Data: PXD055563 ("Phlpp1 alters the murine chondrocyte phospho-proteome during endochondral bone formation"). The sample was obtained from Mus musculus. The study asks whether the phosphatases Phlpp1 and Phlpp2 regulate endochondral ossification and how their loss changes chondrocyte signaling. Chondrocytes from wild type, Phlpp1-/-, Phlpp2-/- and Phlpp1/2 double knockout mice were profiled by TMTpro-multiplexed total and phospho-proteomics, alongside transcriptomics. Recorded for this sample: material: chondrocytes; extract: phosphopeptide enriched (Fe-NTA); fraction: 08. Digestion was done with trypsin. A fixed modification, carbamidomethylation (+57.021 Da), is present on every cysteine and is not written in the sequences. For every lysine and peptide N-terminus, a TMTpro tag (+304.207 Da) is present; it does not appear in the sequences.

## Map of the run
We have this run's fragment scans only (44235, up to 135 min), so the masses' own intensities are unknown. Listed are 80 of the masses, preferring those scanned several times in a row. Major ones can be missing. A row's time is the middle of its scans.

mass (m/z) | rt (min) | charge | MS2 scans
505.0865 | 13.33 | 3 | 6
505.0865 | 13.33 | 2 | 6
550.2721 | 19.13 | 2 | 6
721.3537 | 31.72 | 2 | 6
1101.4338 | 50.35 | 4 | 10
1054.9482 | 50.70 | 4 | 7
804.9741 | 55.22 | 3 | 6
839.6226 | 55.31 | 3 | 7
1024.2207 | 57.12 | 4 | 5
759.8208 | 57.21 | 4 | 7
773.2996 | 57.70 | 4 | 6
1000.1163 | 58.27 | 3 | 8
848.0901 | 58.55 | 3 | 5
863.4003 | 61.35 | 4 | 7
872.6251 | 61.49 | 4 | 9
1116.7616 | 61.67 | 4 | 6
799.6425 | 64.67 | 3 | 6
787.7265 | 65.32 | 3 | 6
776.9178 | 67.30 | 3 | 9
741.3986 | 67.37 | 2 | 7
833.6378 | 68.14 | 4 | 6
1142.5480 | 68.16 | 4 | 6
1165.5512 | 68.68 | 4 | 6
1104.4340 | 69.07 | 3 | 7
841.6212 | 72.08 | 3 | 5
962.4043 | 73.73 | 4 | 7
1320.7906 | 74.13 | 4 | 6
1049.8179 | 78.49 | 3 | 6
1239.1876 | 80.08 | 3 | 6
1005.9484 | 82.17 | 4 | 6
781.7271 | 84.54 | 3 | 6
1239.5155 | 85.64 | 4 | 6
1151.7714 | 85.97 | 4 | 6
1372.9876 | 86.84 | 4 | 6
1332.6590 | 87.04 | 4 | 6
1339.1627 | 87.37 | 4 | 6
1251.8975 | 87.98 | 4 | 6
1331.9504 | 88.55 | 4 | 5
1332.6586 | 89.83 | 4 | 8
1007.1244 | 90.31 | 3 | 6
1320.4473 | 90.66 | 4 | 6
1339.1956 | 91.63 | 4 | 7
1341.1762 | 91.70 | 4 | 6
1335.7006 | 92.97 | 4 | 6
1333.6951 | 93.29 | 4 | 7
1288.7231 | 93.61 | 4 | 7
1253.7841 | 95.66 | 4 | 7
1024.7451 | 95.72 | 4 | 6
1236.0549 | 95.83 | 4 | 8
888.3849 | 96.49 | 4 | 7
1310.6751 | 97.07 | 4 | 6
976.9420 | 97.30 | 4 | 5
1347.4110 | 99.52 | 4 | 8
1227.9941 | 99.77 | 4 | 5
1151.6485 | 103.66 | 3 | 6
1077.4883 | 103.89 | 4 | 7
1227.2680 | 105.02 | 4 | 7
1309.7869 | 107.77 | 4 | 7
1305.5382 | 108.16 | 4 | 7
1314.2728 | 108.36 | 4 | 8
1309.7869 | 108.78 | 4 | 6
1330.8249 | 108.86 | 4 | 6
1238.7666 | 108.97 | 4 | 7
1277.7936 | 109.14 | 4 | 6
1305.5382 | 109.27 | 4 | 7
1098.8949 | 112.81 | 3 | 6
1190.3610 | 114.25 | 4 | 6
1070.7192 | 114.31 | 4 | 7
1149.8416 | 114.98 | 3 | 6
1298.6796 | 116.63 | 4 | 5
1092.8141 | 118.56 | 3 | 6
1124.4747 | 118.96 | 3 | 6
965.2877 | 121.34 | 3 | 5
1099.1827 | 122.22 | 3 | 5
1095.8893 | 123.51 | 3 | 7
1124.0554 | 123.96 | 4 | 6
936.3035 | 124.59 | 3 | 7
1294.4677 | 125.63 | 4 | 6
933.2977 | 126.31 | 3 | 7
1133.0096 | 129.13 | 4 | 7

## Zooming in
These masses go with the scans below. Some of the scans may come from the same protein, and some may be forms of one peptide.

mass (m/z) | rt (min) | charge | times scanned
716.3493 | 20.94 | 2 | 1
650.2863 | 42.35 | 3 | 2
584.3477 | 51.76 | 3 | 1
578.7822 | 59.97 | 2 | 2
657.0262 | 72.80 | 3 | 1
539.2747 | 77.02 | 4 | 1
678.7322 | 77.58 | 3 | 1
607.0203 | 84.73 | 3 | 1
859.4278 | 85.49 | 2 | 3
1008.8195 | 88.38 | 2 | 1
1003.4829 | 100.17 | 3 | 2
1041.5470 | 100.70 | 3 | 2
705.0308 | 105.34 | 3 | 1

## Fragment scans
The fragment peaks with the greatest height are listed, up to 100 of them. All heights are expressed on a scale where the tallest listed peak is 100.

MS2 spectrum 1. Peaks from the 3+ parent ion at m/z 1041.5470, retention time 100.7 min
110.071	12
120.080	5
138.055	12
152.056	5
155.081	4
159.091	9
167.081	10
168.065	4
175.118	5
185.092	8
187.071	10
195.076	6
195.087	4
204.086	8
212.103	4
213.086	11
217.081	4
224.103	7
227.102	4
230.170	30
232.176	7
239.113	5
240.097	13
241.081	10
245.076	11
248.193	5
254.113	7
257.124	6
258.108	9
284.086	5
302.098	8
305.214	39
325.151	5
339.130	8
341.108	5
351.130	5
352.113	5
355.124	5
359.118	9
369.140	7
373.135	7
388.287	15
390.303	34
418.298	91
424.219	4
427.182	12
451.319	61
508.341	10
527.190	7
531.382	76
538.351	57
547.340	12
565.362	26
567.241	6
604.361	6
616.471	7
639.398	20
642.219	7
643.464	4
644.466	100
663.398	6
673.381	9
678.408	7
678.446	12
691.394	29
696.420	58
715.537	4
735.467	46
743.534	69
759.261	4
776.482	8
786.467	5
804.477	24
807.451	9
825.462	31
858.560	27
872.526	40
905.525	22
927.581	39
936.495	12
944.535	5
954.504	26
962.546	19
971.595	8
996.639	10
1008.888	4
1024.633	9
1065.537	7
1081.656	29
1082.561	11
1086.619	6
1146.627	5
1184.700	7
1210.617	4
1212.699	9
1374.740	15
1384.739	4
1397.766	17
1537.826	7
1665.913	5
Putative peptide: IEGSITGPSVEIGT(ph)PDVDVHGLGGK, probability 0.99
From: AHNAK nucleoprotein (Ahnak, E9Q616)
Matched peaks: imm. H = 110.07 | tag ion = 305.21 | a1 = 390.30 | b1 = 418.30 | internal PDVD = 427.18 | y1 = 451.32 | y2 = 508.34 | b2 = 547.34 | y3 = 565.36 | b3 = 604.36 | a4 = 663.40 | b4-H2O = 673.38 | y4 = 678.45 | b4 = 691.39 | y5 = 735.47 | a5 = 776.48 | b5-H2O = 786.47 | b5 = 804.48 | y6 = 872.53 | b6 = 905.53 | b7-H2O = 944.54 | b7 = 962.55 | y7 = 971.60 | prec-H3PO4³⁺ = 1008.89 | y8 = 1086.62 | b9 = 1146.63 | b11 = 1374.74 | y11 = 1397.77 | y13-H3PO4 = 1537.83

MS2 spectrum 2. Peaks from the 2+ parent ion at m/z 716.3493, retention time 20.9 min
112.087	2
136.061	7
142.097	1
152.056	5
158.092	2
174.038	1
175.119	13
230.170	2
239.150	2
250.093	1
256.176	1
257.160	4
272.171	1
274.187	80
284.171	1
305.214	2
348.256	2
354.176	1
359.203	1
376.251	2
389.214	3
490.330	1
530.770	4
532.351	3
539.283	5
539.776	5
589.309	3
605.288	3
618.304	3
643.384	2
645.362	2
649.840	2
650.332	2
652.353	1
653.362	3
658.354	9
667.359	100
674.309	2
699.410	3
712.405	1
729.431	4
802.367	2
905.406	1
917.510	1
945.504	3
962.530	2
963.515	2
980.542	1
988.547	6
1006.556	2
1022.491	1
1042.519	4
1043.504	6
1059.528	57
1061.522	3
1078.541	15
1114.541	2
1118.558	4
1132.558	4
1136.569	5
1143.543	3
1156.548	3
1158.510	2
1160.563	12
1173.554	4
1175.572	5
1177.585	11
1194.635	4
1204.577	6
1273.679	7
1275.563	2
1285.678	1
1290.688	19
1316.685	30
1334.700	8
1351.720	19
Putative peptide: ARQS(ph)SEDVR, probability 0.98
From: Ephrin type-A receptor 2 (Epha2, Q03145)
Matched peaks: imm. R-NH3 = 112.09 | y1-NH3 = 158.09 | y1 = 175.12 | y2-H2O = 256.18 | y2-NH3 = 257.16 | y2 = 274.19 | tag ion = 305.21 | a1 = 348.26 | b1 = 376.25 | y3 = 389.21 | b7-H3PO4²⁺ = 530.77 | b2 = 532.35 | y5 = 605.29 | b3-NH3 = 643.38 | prec-H3PO4²⁺ = 667.36 | y6-H3PO4 = 674.31 | b4-H3PO4 = 729.43 | y7-H3PO4 = 802.37 | b6-H3PO4 = 945.50 | b7 = 1158.51

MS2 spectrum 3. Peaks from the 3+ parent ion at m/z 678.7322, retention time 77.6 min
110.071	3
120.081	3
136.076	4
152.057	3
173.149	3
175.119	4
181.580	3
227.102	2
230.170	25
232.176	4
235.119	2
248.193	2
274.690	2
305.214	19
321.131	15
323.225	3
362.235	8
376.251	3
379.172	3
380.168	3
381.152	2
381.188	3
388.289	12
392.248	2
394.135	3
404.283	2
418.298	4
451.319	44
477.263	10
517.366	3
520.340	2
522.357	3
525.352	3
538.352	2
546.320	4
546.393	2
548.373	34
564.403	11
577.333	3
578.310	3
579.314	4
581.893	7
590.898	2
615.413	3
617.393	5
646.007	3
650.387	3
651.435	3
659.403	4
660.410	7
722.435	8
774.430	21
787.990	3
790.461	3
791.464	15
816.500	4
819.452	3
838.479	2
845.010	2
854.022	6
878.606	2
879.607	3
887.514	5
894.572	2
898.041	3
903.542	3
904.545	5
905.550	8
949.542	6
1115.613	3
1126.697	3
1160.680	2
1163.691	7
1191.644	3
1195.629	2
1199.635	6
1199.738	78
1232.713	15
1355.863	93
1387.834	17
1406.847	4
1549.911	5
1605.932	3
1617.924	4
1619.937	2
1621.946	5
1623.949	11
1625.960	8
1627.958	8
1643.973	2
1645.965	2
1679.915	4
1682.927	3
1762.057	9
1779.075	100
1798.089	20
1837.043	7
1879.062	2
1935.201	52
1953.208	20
Putative peptide: GPSLDIKS(ph)PK, probability 0.99
From: AHNAK nucleoprotein (Ahnak, E9Q616)
Matched peaks: y2²⁺ = 274.69 | tag ion = 305.21 | b1 = 362.24 | y1 = 451.32 | y4-H3PO4²⁺ = 525.35 | b3 = 546.32 | y2 = 548.37 | y5-H3PO4²⁺ = 581.89 | y3-H3PO4 = 617.39 | b4 = 659.40 | b7²⁺ = 660.41 | b5 = 774.43 | y9-H3PO4²⁺ = 787.99 | b6 = 887.51

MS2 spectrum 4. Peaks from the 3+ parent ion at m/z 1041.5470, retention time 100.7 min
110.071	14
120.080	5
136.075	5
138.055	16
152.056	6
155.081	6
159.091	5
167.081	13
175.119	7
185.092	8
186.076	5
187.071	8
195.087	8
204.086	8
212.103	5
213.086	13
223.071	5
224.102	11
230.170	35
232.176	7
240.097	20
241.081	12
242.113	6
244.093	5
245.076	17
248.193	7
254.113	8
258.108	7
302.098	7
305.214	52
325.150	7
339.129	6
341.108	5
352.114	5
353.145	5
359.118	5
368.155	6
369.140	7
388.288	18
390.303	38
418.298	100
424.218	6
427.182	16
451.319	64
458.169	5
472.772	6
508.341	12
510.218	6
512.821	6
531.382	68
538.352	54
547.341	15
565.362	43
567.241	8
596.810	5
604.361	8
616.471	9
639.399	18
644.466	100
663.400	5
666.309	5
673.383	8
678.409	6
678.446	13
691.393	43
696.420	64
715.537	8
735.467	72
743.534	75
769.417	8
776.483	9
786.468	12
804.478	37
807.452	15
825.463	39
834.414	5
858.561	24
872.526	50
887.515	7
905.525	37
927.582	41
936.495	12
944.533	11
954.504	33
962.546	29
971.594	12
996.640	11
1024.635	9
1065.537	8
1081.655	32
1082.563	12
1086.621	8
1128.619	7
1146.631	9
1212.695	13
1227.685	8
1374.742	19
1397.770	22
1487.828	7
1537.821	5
Same precursor as scan 1 and at about the same time. Recurring here: scan 1's y2, y3, y4, y5, y6, y7, y8 and y11.
Putative peptide: IEGSITGPSVEIGT(ph)PDVDVHGLGGK, probability 0.99
From: AHNAK nucleoprotein (Ahnak, E9Q616)
Matched peaks: imm. H = 110.07 | internal GPS-H2O = 224.10 | internal GPS = 242.11 | tag ion = 305.21 | a1 = 390.30 | b1 = 418.30 | internal PDVD = 427.18 | y1 = 451.32 | y2 = 508.34 | b2 = 547.34 | y3 = 565.36 | b3 = 604.36 | a4 = 663.40 | b4-H2O = 673.38 | y4 = 678.45 | b4 = 691.39 | y5 = 735.47 | y13-H3PO4²⁺ = 769.42 | a5 = 776.48 | b5-H2O = 786.47 | b5 = 804.48 | y6 = 872.53 | b6-H2O = 887.52 | b6 = 905.53 | b7-H2O = 944.53 | b7 = 962.55 | y7 = 971.59 | y8 = 1086.62 | b9-H2O = 1128.62 | b9 = 1146.63 | b10-H2O = 1227.69 | b11 = 1374.74 | y11 = 1397.77 | b12 = 1487.83 | y13-H3PO4 = 1537.82

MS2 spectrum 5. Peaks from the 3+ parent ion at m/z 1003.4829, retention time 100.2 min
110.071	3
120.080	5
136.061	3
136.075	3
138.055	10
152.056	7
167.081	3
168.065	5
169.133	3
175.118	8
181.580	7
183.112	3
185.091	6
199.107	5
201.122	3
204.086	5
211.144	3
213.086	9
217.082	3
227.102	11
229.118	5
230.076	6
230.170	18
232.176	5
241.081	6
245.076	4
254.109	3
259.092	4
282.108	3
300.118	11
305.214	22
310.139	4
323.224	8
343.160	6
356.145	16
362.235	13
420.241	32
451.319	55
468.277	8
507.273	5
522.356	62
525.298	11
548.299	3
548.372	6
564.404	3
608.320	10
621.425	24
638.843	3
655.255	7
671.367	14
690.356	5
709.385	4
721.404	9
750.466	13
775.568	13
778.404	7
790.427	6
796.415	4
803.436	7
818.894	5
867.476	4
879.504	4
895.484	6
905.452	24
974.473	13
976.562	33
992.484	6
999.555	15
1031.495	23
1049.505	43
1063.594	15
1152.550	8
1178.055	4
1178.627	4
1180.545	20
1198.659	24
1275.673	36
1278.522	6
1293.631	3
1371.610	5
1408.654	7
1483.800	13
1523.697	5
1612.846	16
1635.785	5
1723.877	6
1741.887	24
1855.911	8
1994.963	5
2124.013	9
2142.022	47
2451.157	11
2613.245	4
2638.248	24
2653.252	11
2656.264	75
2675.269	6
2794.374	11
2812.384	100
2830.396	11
Putative peptide: N(deam)S(ph)TLSDSGMIDNLPDSPEEVAK, probability 0.90
From: SH3 domain-binding protein 4 (Sh3bp4, Q921I6)
Matched peaks: internal PDS-H2O = 282.11 | internal PDS = 300.12 | tag ion = 305.21 | internal IDN = 343.16 | internal PEE = 356.15 | b1 = 420.24 | y1 = 451.32 | y2 = 522.36 | y3 = 621.43 | internal PDSPEE = 655.26 | y4 = 750.47 | b5-H3PO4 = 790.43 | y5 = 879.50 | b6-H3PO4 = 905.45 | y6 = 976.56 | b7-H3PO4 = 992.48 | b8-H3PO4 = 1049.51 | y7 = 1063.59 | y8 = 1178.63 | b9-H3PO4 = 1180.55 | y9 = 1275.67 | b9 = 1278.52 | b10-H3PO4 = 1293.63 | b11-H3PO4 = 1408.65 | b13-H3PO4 = 1635.79

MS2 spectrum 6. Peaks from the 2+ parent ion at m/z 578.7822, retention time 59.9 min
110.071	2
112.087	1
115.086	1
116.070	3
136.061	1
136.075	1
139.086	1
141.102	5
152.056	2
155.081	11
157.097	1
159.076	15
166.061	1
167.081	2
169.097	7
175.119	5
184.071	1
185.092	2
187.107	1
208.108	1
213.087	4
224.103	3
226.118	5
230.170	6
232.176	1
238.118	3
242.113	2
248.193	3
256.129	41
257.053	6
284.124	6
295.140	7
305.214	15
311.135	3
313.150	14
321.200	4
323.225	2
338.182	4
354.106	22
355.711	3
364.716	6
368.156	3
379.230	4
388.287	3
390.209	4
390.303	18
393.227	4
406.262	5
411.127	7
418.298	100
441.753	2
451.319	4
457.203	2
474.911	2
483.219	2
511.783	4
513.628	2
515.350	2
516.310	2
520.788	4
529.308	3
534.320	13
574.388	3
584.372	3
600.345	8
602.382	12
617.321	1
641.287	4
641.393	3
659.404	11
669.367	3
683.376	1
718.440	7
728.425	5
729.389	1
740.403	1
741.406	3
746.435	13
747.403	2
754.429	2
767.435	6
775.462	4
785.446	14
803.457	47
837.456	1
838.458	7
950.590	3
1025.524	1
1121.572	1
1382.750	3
Putative peptide: LPSGSGPAS(ph), probability 0.99
From: AHNAK nucleoprotein (Ahnak, E9Q616)
Matched peaks: internal PA-CO = 141.10 | internal GP = 155.08 | internal PS-CO = 157.10 | y2-H3PO4 = 159.08 | internal PS-H2O = 167.08 | internal PA = 169.10 | internal PS = 185.09 | internal PSG-H2O = 224.10 | internal GPA = 226.12 | internal PSG = 242.11 | y3-H3PO4 = 256.13 | y2 = 257.05 | tag ion = 305.21 | y4-H3PO4 = 313.15 | y3 = 354.11 | a1 = 390.30 | y4 = 411.13 | b1 = 418.30 | y6-H3PO4 = 457.20 | internal PSGSGP = 483.22 | b2 = 515.35 | a3 = 574.39 | b3-H2O = 584.37 | b3 = 602.38 | y8-H3PO4 = 641.29 | b4-H2O = 641.39 | b4 = 659.40 | a5 = 718.44 | b5-H2O = 728.43 | b5 = 746.44 | a6 = 775.46 | b6-H2O = 785.45 | b6 = 803.46

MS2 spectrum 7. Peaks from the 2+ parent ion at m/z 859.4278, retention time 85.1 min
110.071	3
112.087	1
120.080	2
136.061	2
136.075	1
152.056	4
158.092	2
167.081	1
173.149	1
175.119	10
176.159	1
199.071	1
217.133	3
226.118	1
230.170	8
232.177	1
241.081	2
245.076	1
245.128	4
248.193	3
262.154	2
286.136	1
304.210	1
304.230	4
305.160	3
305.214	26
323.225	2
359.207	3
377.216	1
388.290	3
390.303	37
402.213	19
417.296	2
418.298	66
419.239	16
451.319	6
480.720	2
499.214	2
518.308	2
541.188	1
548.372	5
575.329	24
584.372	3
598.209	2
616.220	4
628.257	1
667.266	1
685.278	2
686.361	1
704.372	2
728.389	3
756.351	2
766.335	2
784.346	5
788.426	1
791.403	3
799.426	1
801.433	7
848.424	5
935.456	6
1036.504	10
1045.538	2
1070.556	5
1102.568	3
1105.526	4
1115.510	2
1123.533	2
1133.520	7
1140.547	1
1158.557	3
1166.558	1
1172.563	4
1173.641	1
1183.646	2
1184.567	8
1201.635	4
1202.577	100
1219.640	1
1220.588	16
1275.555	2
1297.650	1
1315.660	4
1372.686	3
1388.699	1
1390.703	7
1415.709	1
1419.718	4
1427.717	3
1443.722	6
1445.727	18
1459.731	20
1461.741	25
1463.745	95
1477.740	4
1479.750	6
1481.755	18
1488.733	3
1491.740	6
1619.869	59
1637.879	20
Putative peptide: LPS(ph)TSGSEGVPFR, probability 0.98
From: Ephrin type-A receptor 2 (Epha2, Q03145)
Matched peaks: imm. R-NH3 = 112.09 | imm. F = 120.08 | y1-NH3 = 158.09 | y1 = 175.12 | y2-NH3 = 305.16 | tag ion = 305.21 | a1 = 390.30 | y3-NH3 = 402.21 | b1 = 418.30 | y3 = 419.24 | y4 = 518.31 | y5 = 575.33 | b3-H3PO4 = 584.37 | y6-H2O = 686.36 | y6 = 704.37 | y7 = 791.40 | y8 = 848.42 | y9 = 935.46 | y10 = 1036.50 | b8-H3PO4 = 1045.54 | b9-H3PO4 = 1102.57 | y11-H3PO4 = 1105.53 | b10-H3PO4 = 1201.64 | y12-H3PO4 = 1202.58

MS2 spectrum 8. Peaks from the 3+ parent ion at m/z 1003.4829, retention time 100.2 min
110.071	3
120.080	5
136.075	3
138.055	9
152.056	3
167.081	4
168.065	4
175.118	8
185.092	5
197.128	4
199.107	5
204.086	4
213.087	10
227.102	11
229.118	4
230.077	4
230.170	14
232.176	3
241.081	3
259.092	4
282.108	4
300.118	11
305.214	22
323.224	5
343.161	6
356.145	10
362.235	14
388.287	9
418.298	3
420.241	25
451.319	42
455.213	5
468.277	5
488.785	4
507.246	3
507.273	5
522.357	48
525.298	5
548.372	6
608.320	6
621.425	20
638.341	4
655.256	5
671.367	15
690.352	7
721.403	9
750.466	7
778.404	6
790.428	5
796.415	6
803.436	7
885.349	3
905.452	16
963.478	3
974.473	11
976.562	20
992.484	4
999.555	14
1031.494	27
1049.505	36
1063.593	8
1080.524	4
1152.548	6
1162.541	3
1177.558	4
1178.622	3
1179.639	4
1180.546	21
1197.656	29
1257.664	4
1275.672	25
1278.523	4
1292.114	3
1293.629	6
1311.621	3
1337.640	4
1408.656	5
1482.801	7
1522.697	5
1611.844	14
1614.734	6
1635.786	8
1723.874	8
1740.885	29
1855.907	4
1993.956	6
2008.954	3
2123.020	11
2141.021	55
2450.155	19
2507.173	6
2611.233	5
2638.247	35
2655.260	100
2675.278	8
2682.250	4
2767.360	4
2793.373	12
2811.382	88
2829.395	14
The same precursor as scan 5 and at about the same time. Shared peaks include that scan's y1, y2, y3, y4, y6, y7, y8 and y9.
Putative peptide: N(deam)S(ph)TLSDSGMIDNLPDSPEEVAK, probability 0.85; or none of these, probability 0.15
From: SH3 domain-binding protein 4 (Sh3bp4, Q921I6)
Matched peaks: internal PDS-H2O = 282.11 | internal PDS = 300.12 | tag ion = 305.21 | internal IDN = 343.16 | internal PEE = 356.15 | b1 = 420.24 | y1 = 451.32 | internal PEEV = 455.21 | y6²⁺ = 488.79 | y2 = 522.36 | y3 = 621.43 | y9²⁺ = 638.34 | internal PDSPEE = 655.26 | y4 = 750.47 | b5-H3PO4 = 790.43 | b6-H3PO4 = 905.45 | y6 = 976.56 | b7-H3PO4 = 992.48 | b8-H3PO4 = 1049.51 | y7 = 1063.59 | y8 = 1178.62 | b9-H3PO4 = 1180.55 | y9-H2O = 1257.66 | y9 = 1275.67 | b9 = 1278.52 | b10-H3PO4 = 1293.63 | b11-H3PO4 = 1408.66 | b12-H3PO4 = 1522.70 | b13-H3PO4 = 1635.79

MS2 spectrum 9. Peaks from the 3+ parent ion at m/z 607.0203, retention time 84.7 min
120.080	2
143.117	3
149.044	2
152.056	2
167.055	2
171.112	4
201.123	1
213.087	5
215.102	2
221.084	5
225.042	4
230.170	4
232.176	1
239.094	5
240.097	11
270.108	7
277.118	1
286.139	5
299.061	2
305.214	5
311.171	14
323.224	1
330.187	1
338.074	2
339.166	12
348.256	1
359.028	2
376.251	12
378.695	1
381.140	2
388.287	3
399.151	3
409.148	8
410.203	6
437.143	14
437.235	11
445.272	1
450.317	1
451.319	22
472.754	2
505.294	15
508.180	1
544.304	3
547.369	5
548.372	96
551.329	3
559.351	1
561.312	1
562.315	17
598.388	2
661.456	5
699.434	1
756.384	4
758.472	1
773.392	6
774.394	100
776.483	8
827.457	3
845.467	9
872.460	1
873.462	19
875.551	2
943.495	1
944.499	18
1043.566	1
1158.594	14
Putative peptide: AEGPDVAVDLPK, probability 0.99
From: AHNAK nucleoprotein (Ahnak, E9Q616)
Matched peaks: internal VA-CO = 143.12 | internal VA = 171.11 | internal PD = 213.09 | internal DV = 215.10 | internal GPD = 270.11 | internal DVA = 286.14 | tag ion = 305.21 | a1 = 348.26 | b1 = 376.25 | internal EGPD = 399.15 | y1 = 451.32 | b2 = 505.29 | b3-H2O = 544.30 | y2 = 548.37 | b3 = 562.32 | y3 = 661.46 | b5-H2O = 756.38 | y4-H2O = 758.47 | b5 = 774.39 | y4 = 776.48 | a6 = 845.47 | b6 = 873.46 | y5 = 875.55 | b7 = 944.50 | b8 = 1043.57 | b9 = 1158.59

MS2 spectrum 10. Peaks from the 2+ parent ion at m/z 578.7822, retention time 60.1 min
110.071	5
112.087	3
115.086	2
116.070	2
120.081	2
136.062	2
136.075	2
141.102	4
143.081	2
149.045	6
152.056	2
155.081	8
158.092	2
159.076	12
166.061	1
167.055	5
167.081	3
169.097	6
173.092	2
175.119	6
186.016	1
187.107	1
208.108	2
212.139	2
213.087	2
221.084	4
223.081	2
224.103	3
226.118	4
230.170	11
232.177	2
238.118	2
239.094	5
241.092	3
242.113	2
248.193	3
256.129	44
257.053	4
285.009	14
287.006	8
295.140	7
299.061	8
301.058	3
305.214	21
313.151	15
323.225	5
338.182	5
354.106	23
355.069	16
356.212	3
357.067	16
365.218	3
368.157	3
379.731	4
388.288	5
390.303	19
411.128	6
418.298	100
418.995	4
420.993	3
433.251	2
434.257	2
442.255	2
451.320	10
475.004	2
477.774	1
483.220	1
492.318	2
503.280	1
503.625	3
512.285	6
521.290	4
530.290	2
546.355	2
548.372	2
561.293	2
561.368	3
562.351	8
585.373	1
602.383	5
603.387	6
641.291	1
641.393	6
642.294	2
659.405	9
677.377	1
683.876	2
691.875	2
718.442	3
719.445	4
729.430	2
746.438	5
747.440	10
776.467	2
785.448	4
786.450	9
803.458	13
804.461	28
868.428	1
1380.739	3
Same precursor as scan 6 and at about the same time. Shared peaks include that scan's b1, b3, b4, b5, b6, y2, y3 and y4.
Putative peptide: LPSGSGPAS(ph), probability 0.99
From: AHNAK nucleoprotein (Ahnak, E9Q616)
Matched peaks: internal PA-CO = 141.10 | internal GP = 155.08 | y2-H3PO4 = 159.08 | internal PA = 169.10 | y1 = 186.02 | internal PSG-H2O = 224.10 | internal GPA = 226.12 | internal PSG = 242.11 | y3-H3PO4 = 256.13 | y2 = 257.05 | tag ion = 305.21 | y4-H3PO4 = 313.15 | y3 = 354.11 | a1 = 390.30 | y4 = 411.13 | b1 = 418.30 | internal PSGSGP = 483.22 | b3 = 602.38 | y8-H3PO4 = 641.29 | b4-H2O = 641.39 | b4 = 659.41 | a5 = 718.44 | b5 = 746.44 | b6-H2O = 785.45 | b6 = 803.46

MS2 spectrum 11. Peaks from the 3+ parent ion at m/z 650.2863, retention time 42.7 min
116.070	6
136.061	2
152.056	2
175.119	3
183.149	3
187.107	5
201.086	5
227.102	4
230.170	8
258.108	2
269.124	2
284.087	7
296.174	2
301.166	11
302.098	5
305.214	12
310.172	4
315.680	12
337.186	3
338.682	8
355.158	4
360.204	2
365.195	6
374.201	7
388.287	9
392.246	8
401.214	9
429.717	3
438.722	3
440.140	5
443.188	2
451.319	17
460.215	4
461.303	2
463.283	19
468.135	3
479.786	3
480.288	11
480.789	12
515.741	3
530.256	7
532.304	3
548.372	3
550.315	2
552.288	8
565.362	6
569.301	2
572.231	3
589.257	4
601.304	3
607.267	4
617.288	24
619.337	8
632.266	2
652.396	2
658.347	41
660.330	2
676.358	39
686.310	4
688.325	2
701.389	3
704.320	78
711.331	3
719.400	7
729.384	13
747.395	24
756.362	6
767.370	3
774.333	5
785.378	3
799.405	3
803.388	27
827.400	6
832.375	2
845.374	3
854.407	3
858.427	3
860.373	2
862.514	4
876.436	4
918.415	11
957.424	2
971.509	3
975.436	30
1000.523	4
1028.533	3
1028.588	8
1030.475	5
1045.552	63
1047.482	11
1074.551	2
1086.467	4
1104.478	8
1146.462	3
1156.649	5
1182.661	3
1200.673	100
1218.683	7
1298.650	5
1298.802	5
Putative peptide: SASS(ph)GAEGDVSSEREP, probability 0.90; or SAS(ph)SGAEGDVSSEREP, probability 0.10
Same sequence; the site is what is uncertain.
From: D-aminoacyl-tRNA deacylase 1 (Dtd1, Q9DD18)
Matched peaks (top candidate): y1 = 116.07 | y2-H2O = 227.10 | internal GAE = 258.11 | internal EGD-H2O = 284.09 | internal EGD = 302.10 | tag ion = 305.21 | b1 = 392.25 | y3 = 401.21 | internal SSER = 460.22 | b2 = 463.28 | y4 = 530.26 | b3-H2O = 532.30 | b3 = 550.32 | y5 = 617.29 | b4-H3PO4 = 619.34 | b5-H3PO4 = 676.36 | y6-H2O = 686.31 | y6 = 704.32 | b6-H3PO4 = 747.40 | b5 = 774.33 | y7-H2O = 785.38 | y7 = 803.39 | b6 = 845.37 | b7-H3PO4 = 876.44 | y8 = 918.42 | y9-H2O = 957.42 | y9 = 975.44 | y10-H2O = 1086.47 | y10 = 1104.48 | b9 = 1146.46

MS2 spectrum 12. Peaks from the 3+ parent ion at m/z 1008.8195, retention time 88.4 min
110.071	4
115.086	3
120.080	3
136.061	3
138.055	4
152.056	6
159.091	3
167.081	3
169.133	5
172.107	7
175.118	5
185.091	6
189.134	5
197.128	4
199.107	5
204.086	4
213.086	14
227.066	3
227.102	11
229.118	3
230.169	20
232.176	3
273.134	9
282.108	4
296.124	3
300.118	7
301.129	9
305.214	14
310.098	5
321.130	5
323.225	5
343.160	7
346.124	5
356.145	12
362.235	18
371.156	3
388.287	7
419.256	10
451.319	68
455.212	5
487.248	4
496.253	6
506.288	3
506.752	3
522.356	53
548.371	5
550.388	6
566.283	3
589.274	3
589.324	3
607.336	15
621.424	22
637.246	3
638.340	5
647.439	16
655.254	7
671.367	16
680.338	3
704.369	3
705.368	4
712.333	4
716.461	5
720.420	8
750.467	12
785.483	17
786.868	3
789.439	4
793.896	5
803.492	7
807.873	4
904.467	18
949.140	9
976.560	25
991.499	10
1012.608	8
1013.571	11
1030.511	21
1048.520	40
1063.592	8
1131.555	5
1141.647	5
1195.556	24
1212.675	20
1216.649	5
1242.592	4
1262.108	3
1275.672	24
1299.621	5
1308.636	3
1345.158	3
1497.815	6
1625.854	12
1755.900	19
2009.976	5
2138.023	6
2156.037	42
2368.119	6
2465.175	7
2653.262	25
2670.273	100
Putative peptide: NSTLS(ph)DSGM(ox)IDNLPDSPEEVAK with an M+1 precursor, probability 0.90; or NSTLSDS(ph)GM(ox)IDNLPDSPEEVAK with an M+1 precursor, probability 0.10
Same sequence; the site is what is uncertain.
From: SH3 domain-binding protein 4 (Sh3bp4, Q921I6)
Matched peaks (top candidate): internal PDS-H2O = 282.11 | internal PDS = 300.12 | tag ion = 305.21 | internal IDN = 343.16 | internal PEE = 356.15 | b1 = 419.26 | y1 = 451.32 | internal PEEV = 455.21 | b2 = 506.29 | y2 = 522.36 | b3-H2O = 589.32 | b3 = 607.34 | y3 = 621.42 | y9²⁺ = 638.34 | internal PDSPEE = 655.25 | b4 = 720.42 | y4 = 750.47 | b5-H3PO4 = 789.44 | b6-H3PO4 = 904.47 | y6 = 976.56 | b7-H3PO4 = 991.50 | b8-H3PO4 = 1048.52 | y7 = 1063.59 | b9-H3PO4 = 1195.56 | y9 = 1275.67 | b10-H3PO4 = 1308.64

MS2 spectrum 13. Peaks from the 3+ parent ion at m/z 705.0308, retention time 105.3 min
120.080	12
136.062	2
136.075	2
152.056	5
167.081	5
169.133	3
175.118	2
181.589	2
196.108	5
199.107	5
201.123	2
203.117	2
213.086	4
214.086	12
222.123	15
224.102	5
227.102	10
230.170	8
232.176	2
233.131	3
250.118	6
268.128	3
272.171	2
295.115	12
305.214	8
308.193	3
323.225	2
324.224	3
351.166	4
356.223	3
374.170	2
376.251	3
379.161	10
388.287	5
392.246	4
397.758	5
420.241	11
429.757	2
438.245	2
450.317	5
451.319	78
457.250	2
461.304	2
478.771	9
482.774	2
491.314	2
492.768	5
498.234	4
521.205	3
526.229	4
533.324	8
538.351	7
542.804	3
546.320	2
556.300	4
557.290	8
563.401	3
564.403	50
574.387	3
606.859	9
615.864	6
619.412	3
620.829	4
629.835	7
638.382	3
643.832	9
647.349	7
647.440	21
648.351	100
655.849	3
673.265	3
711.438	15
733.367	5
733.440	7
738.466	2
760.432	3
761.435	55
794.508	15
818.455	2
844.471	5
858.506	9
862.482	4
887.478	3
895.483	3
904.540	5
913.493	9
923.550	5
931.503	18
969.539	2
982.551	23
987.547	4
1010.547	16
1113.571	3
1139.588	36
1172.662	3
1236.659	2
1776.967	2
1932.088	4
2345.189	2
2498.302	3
Putative peptide: DIDITS(ph)PEFM(ox)IK, probability 0.99
From: AHNAK nucleoprotein (Ahnak, E9Q616)
Matched peaks: imm. F = 120.08 | internal PE-CO = 199.11 | internal PE = 227.10 | tag ion = 305.21 | y3-CH4SO²⁺ = 324.22 | y3²⁺ = 356.22 | internal PEF = 374.17 | a1 = 392.25 | y4-CH4SO²⁺ = 397.76 | b1 = 420.24 | y4²⁺ = 429.76 | y1 = 451.32 | internal PEFM(ox) = 521.21 | b2 = 533.32 | y6²⁺ = 542.80 | y2 = 564.40 | y3-CH4SO = 647.44 | b3 = 648.35 | y3 = 711.44 | y9²⁺ = 733.37 | a4 = 733.44 | b4 = 761.44 | y4-CH4SO = 794.51 | b5-H2O = 844.47 | y4 = 858.51 | b5 = 862.48 | y5-CH4SO = 923.55 | b6-H3PO4 = 931.50 | y5-H2O = 969.54 | y5 = 987.55

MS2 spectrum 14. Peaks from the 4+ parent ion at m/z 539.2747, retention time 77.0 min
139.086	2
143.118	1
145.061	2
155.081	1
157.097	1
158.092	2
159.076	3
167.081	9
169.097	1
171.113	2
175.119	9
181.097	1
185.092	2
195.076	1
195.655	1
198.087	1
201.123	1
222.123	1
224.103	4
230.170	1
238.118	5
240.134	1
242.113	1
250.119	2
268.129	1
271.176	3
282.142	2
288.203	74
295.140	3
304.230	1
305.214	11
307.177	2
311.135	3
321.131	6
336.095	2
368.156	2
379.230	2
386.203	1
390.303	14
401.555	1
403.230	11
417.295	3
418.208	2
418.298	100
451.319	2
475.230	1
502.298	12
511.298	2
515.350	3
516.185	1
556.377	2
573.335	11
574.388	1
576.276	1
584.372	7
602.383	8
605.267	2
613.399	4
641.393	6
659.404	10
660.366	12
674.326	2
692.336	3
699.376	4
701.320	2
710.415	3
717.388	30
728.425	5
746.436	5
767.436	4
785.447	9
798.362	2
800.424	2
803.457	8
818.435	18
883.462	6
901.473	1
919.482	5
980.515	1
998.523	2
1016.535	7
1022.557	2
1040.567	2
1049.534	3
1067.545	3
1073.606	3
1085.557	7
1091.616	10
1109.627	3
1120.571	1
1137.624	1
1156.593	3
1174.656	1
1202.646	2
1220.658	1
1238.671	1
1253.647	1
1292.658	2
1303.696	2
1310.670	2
Relative to scan 6, this peptide measures about 997.52 Da heavier. Shared peaks include scan 6's b1, b2, b3, b4, b5 and b6.
Putative peptide: LPSGSGPAS(ph)PTTGSAVDIR, probability 0.99
From: AHNAK nucleoprotein (Ahnak, E9Q616)
Matched peaks: internal AV-CO = 143.12 | internal SG = 145.06 | internal GP = 155.08 | internal PS-CO = 157.10 | y1-NH3 = 158.09 | internal TG = 159.08 | internal PS-H2O = 167.08 | internal PA = 169.10 | internal AV = 171.11 | y1 = 175.12 | internal PS = 185.09 | internal PSG-H2O = 224.10 | internal PSG = 242.11 | y2-NH3 = 271.18 | y2 = 288.20 | tag ion = 305.21 | internal PAS(ph) = 336.10 | y3-NH3 = 386.20 | a1 = 390.30 | y3 = 403.23 | b1 = 418.30 | y4 = 502.30 | b2 = 515.35 | y5 = 573.34 | a3 = 574.39 | b3-H2O = 584.37 | b3 = 602.38 | b4-H2O = 641.39 | b4 = 659.40 | y6 = 660.37 | y7-H2O = 699.38 | y7 = 717.39 | b5-H2O = 728.43 | b5 = 746.44 | b6-H2O = 785.45 | y8-H2O = 800.42 | b6 = 803.46 | y8 = 818.44 | y9-H2O = 901.47 | y9 = 919.48 | y10-H2O = 998.52 | y10 = 1016.54 | b9-H3PO4 = 1040.57 | y11-H3PO4 = 1085.56 | b10-H3PO4 = 1137.62 | y12-H3PO4 = 1156.59 | b11-H3PO4 = 1238.67 | y13-H3PO4 = 1253.65 | y14-H3PO4 = 1310.67

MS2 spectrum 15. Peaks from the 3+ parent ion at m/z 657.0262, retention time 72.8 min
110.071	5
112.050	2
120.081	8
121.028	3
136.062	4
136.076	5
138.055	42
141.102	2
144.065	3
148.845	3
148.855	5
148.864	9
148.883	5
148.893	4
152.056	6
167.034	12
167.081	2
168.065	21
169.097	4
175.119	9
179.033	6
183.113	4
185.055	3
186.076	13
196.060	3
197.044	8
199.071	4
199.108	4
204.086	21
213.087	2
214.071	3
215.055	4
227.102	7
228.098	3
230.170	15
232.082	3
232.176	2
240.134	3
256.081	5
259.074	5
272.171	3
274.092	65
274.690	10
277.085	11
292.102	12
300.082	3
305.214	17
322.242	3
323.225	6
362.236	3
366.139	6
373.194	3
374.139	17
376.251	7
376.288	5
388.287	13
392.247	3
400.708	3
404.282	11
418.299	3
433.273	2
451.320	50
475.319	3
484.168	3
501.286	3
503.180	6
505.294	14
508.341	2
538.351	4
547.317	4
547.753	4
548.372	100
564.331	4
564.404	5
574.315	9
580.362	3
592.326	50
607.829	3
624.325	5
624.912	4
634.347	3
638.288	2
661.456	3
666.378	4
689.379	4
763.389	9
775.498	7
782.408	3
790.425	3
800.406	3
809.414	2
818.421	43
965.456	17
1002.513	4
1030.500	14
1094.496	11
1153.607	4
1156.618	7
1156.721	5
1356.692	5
Putative peptide: AESPEM(ox)EVNLPK with an M+1 precursor, probability 0.99
From: AHNAK nucleoprotein (Ahnak, E9Q616)
Matched peaks: y2²⁺ = 274.69 | tag ion = 305.21 | internal PEM(ox) = 374.14 | b1 = 376.25 | y1 = 451.32 | internal PEM(ox)E = 503.18 | b2 = 505.29 | y2 = 548.37 | a3 = 564.33 | b3-H2O = 574.32 | b3 = 592.33 | y3 = 661.46 | b4 = 689.38 | y4 = 775.50 | a5 = 790.43 | b5-H2O = 800.41 | b5 = 818.42 | b6 = 965.46 | b7-CH4SO = 1030.50 | b7 = 1094.50 | b10-CH4SO = 1356.69

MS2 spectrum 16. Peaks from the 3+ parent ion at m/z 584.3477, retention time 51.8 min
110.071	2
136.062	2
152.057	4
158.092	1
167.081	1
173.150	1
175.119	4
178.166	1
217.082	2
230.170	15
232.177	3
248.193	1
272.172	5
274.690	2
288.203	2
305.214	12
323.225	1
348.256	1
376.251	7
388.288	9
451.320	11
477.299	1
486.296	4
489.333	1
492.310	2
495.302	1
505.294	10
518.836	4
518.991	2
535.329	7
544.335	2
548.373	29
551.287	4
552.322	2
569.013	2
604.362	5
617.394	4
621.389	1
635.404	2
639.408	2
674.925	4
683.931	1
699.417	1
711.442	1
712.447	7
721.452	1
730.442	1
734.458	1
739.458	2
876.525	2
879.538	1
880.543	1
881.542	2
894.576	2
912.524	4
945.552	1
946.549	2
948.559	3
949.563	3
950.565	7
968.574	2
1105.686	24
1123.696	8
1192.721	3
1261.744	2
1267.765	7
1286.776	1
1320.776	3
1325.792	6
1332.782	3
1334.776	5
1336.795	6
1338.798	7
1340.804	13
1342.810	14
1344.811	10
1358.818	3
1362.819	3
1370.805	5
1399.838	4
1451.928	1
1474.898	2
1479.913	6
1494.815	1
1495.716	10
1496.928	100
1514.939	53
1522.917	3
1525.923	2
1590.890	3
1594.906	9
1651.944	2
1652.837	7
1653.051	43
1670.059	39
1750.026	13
Putative peptide: AEVKS(ph)PK, probability 0.99
From: AHNAK nucleoprotein (Ahnak, E9Q616)
Matched peaks: y2²⁺ = 274.69 | tag ion = 305.21 | a1 = 348.26 | b1 = 376.25 | y1 = 451.32 | a2 = 477.30 | b2 = 505.29 | b4²⁺ = 518.84 | y2 = 548.37 | b3 = 604.36 | y3-H3PO4 = 617.39 | y6-H3PO4²⁺ = 639.41 | b5-H3PO4 = 1105.69

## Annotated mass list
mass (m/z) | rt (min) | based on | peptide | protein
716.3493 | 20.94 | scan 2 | ARQS(ph)SEDVR | Epha2
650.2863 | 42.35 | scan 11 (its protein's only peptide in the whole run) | SASS(ph)GAEGDVSSEREP (site uncertain) | Dtd1 (rests on one peptide)
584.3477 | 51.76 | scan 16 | AEVKS(ph)PK | Ahnak
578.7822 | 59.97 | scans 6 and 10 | LPSGSGPAS(ph) | Ahnak
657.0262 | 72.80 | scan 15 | AESPEM(ox)EVNLPK with an M+1 precursor | Ahnak
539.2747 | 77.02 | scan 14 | LPSGSGPAS(ph)PTTGSAVDIR | Ahnak
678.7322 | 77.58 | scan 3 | GPSLDIKS(ph)PK | Ahnak
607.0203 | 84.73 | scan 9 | AEGPDVAVDLPK | Ahnak
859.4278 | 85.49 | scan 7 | LPS(ph)TSGSEGVPFR | Epha2
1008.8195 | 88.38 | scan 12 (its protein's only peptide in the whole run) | NSTLS(ph)DSGM(ox)IDNLPDSPEEVAK with an M+1 precursor (site uncertain) | Sh3bp4 (rests on one peptide)
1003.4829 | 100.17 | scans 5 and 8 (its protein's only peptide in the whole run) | N(deam)S(ph)TLSDSGMIDNLPDSPEEVAK | Sh3bp4 (rests on one peptide)
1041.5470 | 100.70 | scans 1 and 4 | IEGSITGPSVEIGT(ph)PDVDVHGLGGK | Ahnak
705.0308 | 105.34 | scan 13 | DIDITS(ph)PEFM(ox)IK | Ahnak

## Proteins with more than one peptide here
- Scans 1, 3, 4, 6, 9, 10, 13, 14, 15 and 16: 8 peptides of AHNAK nucleoprotein (Ahnak, E9Q616). These scans cover residues 173-184, 209-227, 410-434, 891-902, 2978-2987, 3217-3228 and 4853-4859 of its 5656 residues.
- Scans 2 and 7: 2 peptides of Ephrin type-A receptor 2 (Epha2, Q03145). These scans cover residues 568-576 and 896-908 of its 977 residues.